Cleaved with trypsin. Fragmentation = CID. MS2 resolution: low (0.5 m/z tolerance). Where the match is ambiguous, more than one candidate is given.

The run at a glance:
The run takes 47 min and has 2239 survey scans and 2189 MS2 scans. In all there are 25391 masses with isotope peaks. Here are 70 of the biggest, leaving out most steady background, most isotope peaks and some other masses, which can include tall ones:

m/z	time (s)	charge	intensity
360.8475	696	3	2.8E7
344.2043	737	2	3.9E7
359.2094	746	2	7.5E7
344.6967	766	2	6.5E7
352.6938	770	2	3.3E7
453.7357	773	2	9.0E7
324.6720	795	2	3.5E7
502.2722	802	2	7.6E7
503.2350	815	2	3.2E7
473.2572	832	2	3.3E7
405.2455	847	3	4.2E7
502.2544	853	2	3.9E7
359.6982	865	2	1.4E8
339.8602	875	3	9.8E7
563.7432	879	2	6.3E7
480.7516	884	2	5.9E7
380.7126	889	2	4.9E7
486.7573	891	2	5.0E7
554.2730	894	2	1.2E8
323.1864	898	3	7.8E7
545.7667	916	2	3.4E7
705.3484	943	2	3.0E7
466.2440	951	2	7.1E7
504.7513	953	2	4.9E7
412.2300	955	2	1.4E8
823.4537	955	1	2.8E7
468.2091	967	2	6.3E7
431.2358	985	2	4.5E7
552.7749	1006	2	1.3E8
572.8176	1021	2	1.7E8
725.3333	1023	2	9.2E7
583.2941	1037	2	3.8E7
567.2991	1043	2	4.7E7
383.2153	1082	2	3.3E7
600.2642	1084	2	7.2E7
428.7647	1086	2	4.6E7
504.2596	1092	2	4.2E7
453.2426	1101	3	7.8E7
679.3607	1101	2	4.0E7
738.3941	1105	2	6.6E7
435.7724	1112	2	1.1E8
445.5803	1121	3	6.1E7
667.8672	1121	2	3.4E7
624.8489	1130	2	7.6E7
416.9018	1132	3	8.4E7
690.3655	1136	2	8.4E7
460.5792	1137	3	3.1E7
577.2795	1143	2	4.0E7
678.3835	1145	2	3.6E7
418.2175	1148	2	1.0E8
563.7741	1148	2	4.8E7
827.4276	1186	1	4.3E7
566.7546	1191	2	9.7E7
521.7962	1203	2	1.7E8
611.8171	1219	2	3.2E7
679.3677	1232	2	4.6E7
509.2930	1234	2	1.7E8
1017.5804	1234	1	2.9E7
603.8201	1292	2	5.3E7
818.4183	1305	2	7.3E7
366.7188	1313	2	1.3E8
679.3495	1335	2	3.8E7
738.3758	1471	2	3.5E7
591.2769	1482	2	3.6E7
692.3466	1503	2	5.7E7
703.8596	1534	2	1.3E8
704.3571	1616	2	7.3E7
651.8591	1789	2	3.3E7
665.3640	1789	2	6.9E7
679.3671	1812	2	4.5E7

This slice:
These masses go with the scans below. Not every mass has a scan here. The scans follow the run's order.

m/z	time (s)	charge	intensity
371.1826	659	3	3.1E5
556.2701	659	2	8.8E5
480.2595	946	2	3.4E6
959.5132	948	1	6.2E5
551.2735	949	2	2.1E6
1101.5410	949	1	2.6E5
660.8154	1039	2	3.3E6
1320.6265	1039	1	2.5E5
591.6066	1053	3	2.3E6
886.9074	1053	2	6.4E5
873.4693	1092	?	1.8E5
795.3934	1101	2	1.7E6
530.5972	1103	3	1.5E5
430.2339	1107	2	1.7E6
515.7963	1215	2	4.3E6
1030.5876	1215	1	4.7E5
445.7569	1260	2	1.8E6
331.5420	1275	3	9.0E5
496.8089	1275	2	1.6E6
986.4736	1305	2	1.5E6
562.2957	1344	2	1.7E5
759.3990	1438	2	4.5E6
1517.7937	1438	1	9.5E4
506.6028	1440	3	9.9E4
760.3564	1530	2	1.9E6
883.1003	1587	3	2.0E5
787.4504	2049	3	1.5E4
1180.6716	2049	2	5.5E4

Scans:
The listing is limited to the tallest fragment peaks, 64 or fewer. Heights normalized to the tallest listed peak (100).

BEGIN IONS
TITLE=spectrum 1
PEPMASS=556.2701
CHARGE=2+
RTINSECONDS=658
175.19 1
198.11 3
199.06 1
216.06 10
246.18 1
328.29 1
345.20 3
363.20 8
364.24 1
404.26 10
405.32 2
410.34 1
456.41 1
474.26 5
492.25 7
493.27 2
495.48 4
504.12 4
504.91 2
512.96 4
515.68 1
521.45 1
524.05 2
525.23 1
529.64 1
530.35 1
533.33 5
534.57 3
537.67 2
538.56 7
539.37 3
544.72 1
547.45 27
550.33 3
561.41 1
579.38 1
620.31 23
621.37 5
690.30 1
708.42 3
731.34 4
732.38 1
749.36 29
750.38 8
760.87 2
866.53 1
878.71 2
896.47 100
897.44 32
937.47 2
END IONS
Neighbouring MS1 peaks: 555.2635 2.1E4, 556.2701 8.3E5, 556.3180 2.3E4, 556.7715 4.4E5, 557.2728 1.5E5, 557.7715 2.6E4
Sequences that fit: {"SKFESEGTAR": "99%"}
Assignments:
ion	m/z
y8	896.47
y8+i	897.44
y7	749.36
precursor-H2O(2+)	547.45
y6	620.31
b2	216.06
y4	404.26
b3	363.20
y7+i	750.38
b4	492.25
b4-H2O	474.26
y5	533.33
y6+i	621.37
y9(2+)	512.96
y7-H2O	731.34
b6	708.42
b3-H2O	345.20
b2-H2O	198.11
b4+i	493.27
y4+i	405.32
b3+i	364.24

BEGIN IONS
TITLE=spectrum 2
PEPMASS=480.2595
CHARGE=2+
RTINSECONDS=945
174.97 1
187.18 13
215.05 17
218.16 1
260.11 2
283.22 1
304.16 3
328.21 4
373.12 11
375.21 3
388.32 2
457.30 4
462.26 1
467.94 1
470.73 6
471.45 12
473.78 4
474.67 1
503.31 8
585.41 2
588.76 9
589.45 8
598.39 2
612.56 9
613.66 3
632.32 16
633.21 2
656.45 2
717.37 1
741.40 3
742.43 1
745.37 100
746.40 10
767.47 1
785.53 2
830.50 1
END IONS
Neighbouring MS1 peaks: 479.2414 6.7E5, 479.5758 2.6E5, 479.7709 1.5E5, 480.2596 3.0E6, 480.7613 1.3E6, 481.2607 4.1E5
Sequences that fit: {"TILEQAER": "99%"}
Assignments:
ion	m/z
y6	745.37
b2	215.05
y5	632.32
a2	187.18
precursor-H2O(2+)	471.45
y6(2+)	373.12
y6+i	746.40
y4	503.31
b4	457.30
b3	328.21
y3	375.21
y2	304.16
b6	656.45
y5+i	633.21

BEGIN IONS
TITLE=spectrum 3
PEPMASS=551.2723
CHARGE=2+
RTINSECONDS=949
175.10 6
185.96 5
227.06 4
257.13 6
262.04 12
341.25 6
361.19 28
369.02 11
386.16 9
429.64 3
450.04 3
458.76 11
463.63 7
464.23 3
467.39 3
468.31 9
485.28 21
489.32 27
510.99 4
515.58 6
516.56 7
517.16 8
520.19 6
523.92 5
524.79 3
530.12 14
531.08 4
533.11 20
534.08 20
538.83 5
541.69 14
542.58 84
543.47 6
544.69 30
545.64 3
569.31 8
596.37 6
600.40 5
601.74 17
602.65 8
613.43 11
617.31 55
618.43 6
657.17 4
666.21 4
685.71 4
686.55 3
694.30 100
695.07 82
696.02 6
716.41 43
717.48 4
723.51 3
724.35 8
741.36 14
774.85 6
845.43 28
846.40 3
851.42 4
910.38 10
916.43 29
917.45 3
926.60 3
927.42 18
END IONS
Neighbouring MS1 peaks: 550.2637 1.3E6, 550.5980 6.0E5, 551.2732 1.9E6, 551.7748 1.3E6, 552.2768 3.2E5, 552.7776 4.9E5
Sequences that fit: {"ANAEVQQWR": "99%"}
Assignments:
ion	m/z
precursor-H2O(2+)	542.58
y4	617.31
y5	716.41
y7	916.43
y2	361.19
y6	845.43
y3	489.32
b5	485.28
b8	927.42
b7	741.36
y7(2+)	458.76
b6	613.43
b8-NH3	910.38
b4	386.16
b5-NH3	468.31
b7-NH3	724.35
y1	175.10
b3	257.13
y4+i	618.43
y5+i	717.48
y7+i	917.45
y6+i	846.40

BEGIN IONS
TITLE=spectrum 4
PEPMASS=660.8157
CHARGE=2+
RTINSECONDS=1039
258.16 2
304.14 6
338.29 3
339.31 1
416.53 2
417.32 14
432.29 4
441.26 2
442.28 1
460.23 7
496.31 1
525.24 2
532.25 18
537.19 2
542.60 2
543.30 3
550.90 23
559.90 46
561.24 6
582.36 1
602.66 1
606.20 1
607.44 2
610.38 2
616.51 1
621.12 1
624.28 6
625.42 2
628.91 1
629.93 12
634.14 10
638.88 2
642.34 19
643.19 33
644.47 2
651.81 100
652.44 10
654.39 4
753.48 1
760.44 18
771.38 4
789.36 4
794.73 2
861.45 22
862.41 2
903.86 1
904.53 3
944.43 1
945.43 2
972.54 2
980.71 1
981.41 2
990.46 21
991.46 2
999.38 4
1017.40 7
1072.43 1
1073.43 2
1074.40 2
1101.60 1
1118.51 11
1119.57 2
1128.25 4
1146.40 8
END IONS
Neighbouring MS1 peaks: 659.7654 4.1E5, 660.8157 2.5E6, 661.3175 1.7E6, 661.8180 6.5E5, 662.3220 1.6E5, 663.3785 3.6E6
Sequences that fit: {"TTQETVEDLER": "99%"}
Assignments:
ion	m/z
precursor-H2O(2+)	651.81
y9(2+)	559.90
b6-NH3	643.19
y9-H2O(2+)	550.90
y7	861.45
y8	990.46
b6-H2O	642.34
y4	532.25
y6	760.44
y3	417.32
y9	1118.51
b10	1146.40
b4	460.23
b9	1017.40
y2	304.14
b5	561.24
b7	789.36
b7-H2O	771.38
b9-H2O	999.38
a4	432.29
b5-H2O	543.30
b8	904.53
y10(2+)	610.38
y7+i	862.41
y9+i	1119.57
y8+i	991.46

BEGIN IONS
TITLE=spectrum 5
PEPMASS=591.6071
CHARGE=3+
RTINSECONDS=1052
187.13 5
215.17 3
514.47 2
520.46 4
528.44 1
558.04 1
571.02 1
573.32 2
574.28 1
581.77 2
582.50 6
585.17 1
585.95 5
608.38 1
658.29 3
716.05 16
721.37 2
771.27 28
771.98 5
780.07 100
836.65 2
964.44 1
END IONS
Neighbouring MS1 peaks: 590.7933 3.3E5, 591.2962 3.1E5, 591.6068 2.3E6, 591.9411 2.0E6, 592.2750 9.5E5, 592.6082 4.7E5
Sequences that fit: {"TLQDEMAQQDEHLSK": "90%"}
Assignments:
ion	m/z
y13(2+)	780.07
y12(2+)	716.05
a2	187.13
y13(3+)	520.46
b2	215.17
y11(2+)	658.29

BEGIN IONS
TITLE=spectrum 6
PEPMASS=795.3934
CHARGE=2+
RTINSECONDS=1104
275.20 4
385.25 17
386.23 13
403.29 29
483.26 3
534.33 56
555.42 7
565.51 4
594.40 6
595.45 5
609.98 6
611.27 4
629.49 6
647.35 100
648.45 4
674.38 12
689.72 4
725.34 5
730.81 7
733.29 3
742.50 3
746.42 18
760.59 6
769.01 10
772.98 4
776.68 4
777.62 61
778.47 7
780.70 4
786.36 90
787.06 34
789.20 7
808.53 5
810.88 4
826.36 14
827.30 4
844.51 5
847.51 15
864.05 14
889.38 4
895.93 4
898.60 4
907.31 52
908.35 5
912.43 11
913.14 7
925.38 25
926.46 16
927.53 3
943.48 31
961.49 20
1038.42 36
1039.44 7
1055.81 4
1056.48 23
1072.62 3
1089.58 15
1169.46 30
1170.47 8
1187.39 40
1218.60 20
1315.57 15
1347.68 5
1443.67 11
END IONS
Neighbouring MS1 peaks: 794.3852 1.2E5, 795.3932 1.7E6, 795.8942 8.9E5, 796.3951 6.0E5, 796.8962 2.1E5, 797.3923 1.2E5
Sequences that fit: {"ELEEQNTVLMQQK": "99%"}
Assignments:
ion	m/z
y5	647.35
precursor-H2O(2+)	786.36
y4	534.33
b10	1187.39
b9-H2O	1038.42
b8	943.48
b10-H2O	1169.46
y3	403.29
b8-H2O	925.38
b9	1056.48
y8	961.49
y10	1218.60
y6	746.42
y3-H2O	385.25
b11	1315.57
y9	1089.58
y7	847.51
b7-H2O	826.36
y11(2+)	674.38
b12	1443.67
b10-H2O+i	1170.47
y12(2+)	730.81
y10(2+)	609.98
b7	844.51
y11	1347.68
b6-H2O	725.34
y5+i	648.45
y2	275.20
b5-H2O	611.27
b4-H2O	483.26
y9-NH3	1072.62

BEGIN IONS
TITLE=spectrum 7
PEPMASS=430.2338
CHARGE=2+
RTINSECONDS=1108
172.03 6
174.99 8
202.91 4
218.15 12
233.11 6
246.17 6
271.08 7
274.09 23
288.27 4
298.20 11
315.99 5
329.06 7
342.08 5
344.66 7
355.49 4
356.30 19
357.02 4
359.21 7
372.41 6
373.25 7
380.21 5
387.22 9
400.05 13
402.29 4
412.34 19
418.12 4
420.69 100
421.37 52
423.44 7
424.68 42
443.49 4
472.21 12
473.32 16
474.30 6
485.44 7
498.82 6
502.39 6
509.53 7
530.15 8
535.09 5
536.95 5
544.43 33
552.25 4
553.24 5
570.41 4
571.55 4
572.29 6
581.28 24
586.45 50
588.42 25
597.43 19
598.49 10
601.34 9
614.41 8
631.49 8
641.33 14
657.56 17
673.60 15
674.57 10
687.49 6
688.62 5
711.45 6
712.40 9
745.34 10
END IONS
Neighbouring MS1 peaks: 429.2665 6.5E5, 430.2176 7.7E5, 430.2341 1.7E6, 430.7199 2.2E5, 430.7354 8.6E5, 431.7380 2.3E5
Sequences that fit: {"DATGQVLR": "90%"}
Assignments:
ion	m/z
precursor-H2O(2+)	421.37
b5	473.32
y6	673.60
y3	387.22
b5+i	474.30

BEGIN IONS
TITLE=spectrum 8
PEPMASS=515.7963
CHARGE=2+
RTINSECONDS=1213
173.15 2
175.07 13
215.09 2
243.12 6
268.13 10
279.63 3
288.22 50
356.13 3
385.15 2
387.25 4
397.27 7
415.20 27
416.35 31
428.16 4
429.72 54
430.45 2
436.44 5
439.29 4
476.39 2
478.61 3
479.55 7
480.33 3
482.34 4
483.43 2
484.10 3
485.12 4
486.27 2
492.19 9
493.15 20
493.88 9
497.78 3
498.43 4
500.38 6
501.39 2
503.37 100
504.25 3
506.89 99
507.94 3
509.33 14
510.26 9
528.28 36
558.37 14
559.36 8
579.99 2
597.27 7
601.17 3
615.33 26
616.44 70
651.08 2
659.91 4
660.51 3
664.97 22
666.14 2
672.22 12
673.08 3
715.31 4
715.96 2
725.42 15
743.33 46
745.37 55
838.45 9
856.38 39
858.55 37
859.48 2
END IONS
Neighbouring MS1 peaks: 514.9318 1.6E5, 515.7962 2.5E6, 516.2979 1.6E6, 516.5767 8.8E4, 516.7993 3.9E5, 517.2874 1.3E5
Sequences that fit: {"ATLEISQIR": "99%"}
Assignments:
ion	m/z
y4	503.37
precursor-H2O(2+)	506.89
y5	616.44
y6	745.37
y7(2+)	429.72
y2	288.22
b7	743.33
b8	856.38
y7	858.55
b5	528.28
y3	416.35
b4	415.20
b6	615.33
b7-H2O	725.42
y1	175.07
b3-H2O	268.13
b8-H2O	838.45
b4-H2O	397.27
b6-H2O	597.27
a4	387.25
y4+i	504.25
b2	173.15
y7+i	859.48

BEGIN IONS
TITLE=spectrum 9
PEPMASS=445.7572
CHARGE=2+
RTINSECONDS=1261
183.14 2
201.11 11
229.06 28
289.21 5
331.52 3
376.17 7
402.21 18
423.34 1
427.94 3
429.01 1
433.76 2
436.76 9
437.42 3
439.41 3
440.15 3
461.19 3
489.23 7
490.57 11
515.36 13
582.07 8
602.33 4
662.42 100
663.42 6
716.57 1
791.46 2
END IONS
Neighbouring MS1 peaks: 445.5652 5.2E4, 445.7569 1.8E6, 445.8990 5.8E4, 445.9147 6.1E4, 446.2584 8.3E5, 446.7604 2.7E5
Sequences that fit: {"VEFIINR": "95%"}
Assignments:
ion	m/z
y5	662.42
b2	229.06
y3	402.21
y4	515.36
a2	201.11
precursor-H2O(2+)	436.76
b4	489.23
b3	376.17
y5+i	663.42
y2	289.21
b5	602.33
a4	461.19
y6	791.46

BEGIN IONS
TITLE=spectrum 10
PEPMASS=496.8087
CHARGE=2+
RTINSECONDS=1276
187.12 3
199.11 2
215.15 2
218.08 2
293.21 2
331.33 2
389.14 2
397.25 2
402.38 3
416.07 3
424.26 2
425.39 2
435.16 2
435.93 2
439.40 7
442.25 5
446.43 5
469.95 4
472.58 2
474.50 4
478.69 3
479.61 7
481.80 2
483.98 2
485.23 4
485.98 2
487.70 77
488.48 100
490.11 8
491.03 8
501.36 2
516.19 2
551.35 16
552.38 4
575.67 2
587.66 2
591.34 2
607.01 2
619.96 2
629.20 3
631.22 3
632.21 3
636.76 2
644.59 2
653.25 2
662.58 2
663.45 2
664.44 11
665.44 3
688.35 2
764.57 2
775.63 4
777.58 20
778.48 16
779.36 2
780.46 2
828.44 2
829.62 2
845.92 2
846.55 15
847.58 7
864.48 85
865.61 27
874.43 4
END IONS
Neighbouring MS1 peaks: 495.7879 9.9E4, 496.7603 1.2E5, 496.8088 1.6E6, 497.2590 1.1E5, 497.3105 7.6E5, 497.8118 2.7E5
Sequences that fit: {"KSILGYLAK": "99%"}
Assignments:
ion	m/z
y8	864.48
precursor-H2O(2+)	487.70
y8+i	865.61
y7	777.58
y5	551.35
b8	846.55
y6	664.44
b4	442.25
b7	775.63
y5+i	552.38
y6+i	665.44
y3	331.33
b8-H2O	828.44
y2	218.08

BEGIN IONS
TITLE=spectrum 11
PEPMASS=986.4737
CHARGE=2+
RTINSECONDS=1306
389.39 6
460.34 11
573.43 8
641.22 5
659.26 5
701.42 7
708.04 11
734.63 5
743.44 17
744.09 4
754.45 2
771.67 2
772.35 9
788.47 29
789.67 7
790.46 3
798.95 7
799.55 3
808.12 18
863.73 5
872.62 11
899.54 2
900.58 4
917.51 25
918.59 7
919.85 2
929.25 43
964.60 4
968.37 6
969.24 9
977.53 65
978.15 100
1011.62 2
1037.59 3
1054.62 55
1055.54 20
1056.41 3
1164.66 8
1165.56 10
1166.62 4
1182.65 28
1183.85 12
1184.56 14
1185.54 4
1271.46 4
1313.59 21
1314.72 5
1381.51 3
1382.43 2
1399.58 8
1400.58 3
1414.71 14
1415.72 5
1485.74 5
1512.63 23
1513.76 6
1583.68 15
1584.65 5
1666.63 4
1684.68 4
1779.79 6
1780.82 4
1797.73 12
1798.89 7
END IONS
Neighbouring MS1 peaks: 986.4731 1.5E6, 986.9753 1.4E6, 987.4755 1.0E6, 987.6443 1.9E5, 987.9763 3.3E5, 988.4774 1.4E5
Sequences that fit: {"DLEEATMQHESQIATLR": "99%"}
Assignments:
ion	m/z
precursor-H2O(2+)	977.53
y9	1054.62
y16(2+)	929.25
y7	788.47
y10	1182.65
y8	917.51
b13	1512.63
y11	1313.59
y14(2+)	808.12
y13(2+)	743.44
b14	1583.68
y12	1414.71
b10	1184.56
b16	1797.73
y4	460.34
y12(2+)	708.04
y15(2+)	872.62
y10-NH3	1165.56
b7-H2O	772.35
b12	1399.58
y5	573.43
y10-H2O	1164.66
b16+i	1798.89
y14-H2O(2+)	798.95
y6	701.42
y8+i	918.59
y7+i	789.67
b16-H2O	1779.79
b13+i	1513.76
y3	389.39
b14+i	1584.65
b6	659.26
y13	1485.74
y11+i	1314.72
b6-H2O	641.22
y12+i	1415.72
b11	1271.46
b10+i	1185.54
b15	1684.68
b12+i	1400.58
b12-H2O	1381.51
y8-H2O	899.54
b12-H2O+i	1382.43

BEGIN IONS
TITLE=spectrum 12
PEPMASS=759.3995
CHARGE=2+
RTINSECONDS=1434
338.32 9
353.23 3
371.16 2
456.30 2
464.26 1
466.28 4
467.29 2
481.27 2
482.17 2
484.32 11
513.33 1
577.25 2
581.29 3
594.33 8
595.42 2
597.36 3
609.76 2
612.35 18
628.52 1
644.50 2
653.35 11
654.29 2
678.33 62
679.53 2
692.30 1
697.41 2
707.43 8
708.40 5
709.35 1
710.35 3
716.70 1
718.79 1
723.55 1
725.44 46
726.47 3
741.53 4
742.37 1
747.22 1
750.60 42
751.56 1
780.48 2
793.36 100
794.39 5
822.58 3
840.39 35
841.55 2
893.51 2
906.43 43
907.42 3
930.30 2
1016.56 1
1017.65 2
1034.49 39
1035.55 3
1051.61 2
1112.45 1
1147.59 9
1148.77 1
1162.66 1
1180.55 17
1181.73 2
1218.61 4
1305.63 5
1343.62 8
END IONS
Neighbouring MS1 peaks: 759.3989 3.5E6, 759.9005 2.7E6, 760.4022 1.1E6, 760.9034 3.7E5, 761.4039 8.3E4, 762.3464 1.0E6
Sequences that fit: {"VLSALQLDPNEYR": "99%"}
Assignments:
ion	m/z
y6	793.36
y5	678.33
b7	725.44
y7	906.43
precursor-H2O(2+)	750.60
y8	1034.49
b8	840.39
b6	612.35
b11	1180.55
y11(2+)	653.35
b5	484.32
y9	1147.59
y2	338.32
b7-H2O	707.43
b12	1343.62
b6-H2O	594.33
y6+i	794.39
y11	1305.63
y10	1218.61
b5-H2O	466.28
y7+i	907.42
y4	581.29
b7+i	726.47
b8-H2O	822.58
y8+i	1035.55
b4-H2O	353.23
a7	697.41
b8+i	841.55
a5	456.30
b4	371.16
y10(2+)	609.76
y5+i	679.53
b10	1051.61
b11+i	1181.73
b11-H2O	1162.66
y9+i	1148.77

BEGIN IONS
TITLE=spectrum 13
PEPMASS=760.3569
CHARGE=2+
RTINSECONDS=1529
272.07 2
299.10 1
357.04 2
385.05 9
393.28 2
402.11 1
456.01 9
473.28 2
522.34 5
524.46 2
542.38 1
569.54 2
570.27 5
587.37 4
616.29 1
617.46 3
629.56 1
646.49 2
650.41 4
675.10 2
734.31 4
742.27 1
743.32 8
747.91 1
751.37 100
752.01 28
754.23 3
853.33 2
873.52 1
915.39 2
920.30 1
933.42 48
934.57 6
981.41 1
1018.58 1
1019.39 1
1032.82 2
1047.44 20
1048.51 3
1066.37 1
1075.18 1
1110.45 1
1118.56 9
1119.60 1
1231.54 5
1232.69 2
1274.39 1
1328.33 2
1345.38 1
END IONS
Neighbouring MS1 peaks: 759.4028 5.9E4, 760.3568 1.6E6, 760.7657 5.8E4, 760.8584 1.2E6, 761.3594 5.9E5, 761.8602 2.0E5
Sequences that fit: {"QC[+57.0215]IANPWQEFAR": "99%"}
Assignments:
ion	m/z
precursor-H2O(2+)	751.37
y7	933.42
y8	1047.44
b3-NH3	385.05
y9	1118.56
b4-NH3	456.01
y7+i	934.57
y4	522.34
b5-NH3	570.27
y10	1231.54
y5	650.41
b5	587.37
y8+i	1048.51
b7-NH3	853.33
y8(2+)	524.46
y10+i	1232.69
y9+i	1119.60

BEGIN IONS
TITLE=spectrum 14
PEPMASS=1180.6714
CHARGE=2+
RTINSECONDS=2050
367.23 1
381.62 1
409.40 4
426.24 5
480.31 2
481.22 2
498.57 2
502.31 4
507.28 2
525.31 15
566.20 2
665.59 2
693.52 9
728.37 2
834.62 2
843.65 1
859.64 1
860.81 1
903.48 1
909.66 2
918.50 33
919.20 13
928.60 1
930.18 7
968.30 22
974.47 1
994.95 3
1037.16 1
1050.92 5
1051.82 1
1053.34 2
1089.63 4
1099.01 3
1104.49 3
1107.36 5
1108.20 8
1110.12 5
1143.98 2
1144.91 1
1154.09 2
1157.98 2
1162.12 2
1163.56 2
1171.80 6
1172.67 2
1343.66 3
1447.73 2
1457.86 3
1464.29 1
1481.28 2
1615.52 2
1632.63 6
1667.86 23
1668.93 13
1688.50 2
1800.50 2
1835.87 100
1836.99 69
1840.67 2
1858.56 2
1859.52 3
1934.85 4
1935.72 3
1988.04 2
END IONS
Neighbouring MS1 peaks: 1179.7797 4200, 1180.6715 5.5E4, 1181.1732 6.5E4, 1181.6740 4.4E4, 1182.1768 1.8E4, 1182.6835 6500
Sequences that fit: {"AALGIVPAPLDAQQTADLIELIK": "99%"}
Assignments:
ion	m/z
y17	1835.87
y17+i	1836.99
y17(2+)	918.50
y15	1667.86
y18(2+)	968.30
b6	525.31
y15+i	1668.93
b8	693.52
precursor-H2O(2+)	1171.80
b17	1632.63
b5	426.24
y4	502.31
b12	1089.63
y13	1457.86
b20	1988.04
a8	665.59
y15(2+)	834.62

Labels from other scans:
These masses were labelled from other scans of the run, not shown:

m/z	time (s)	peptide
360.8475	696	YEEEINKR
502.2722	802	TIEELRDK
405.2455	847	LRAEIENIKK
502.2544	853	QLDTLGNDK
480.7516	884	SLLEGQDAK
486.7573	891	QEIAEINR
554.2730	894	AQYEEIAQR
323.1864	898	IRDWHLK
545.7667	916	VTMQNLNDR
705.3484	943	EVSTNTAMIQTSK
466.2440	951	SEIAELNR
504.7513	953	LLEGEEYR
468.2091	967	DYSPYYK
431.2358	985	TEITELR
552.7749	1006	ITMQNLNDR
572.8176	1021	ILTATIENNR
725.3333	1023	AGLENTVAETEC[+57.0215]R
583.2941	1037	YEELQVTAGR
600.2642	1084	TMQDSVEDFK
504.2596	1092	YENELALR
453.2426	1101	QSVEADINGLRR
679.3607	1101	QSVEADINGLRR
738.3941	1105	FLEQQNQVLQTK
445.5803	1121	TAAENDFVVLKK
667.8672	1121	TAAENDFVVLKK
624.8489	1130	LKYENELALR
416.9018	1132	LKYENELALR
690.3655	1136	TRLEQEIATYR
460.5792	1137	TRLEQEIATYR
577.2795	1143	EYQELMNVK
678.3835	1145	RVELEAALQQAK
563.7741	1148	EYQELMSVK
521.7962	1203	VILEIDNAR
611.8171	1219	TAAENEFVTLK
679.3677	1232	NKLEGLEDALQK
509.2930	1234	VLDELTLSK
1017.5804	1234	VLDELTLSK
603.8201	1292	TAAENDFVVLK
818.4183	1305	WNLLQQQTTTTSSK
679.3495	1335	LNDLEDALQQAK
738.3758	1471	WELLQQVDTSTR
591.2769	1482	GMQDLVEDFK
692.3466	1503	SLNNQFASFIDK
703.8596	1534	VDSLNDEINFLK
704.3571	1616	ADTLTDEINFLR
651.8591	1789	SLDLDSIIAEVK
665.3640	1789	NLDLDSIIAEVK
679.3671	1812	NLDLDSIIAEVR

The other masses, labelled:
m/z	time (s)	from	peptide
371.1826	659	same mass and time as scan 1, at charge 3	SKFESEGTAR
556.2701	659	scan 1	SKFESEGTAR
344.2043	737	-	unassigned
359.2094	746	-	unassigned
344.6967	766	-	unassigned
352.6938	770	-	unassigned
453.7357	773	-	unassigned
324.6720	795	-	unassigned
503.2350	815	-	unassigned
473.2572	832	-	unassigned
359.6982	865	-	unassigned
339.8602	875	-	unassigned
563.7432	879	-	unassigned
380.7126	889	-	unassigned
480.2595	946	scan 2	TILEQAER
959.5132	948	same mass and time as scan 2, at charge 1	TILEQAER
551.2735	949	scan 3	ANAEVQQWR
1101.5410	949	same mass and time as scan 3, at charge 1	ANAEVQQWR
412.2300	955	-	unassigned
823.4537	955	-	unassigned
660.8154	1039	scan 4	TTQETVEDLER
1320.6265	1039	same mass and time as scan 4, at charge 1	TTQETVEDLER
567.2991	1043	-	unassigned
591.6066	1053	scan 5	TLQDEMAQQDEHLSK
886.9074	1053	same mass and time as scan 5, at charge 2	TLQDEMAQQDEHLSK
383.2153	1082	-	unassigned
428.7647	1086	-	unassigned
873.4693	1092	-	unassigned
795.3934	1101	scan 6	ELEEQNTVLMQQK
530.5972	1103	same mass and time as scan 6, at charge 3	ELEEQNTVLMQQK
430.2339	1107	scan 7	DATGQVLR
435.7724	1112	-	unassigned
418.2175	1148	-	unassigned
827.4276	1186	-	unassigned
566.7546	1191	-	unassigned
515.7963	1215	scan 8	ATLEISQIR
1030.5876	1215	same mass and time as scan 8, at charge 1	ATLEISQIR
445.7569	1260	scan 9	VEFIINR
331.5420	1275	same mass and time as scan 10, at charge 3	KSILGYLAK
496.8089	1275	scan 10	KSILGYLAK
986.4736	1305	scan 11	DLEEATMQHESQIATLR
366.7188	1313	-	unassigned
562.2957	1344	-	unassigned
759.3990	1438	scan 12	VLSALQLDPNEYR
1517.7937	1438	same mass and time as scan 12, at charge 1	VLSALQLDPNEYR
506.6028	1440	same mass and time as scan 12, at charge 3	VLSALQLDPNEYR
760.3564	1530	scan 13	QC[+57.0215]IANPWQEFAR
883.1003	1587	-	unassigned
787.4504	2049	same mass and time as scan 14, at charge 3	AALGIVPAPLDAQQTADLIELIK
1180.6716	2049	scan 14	AALGIVPAPLDAQQTADLIELIK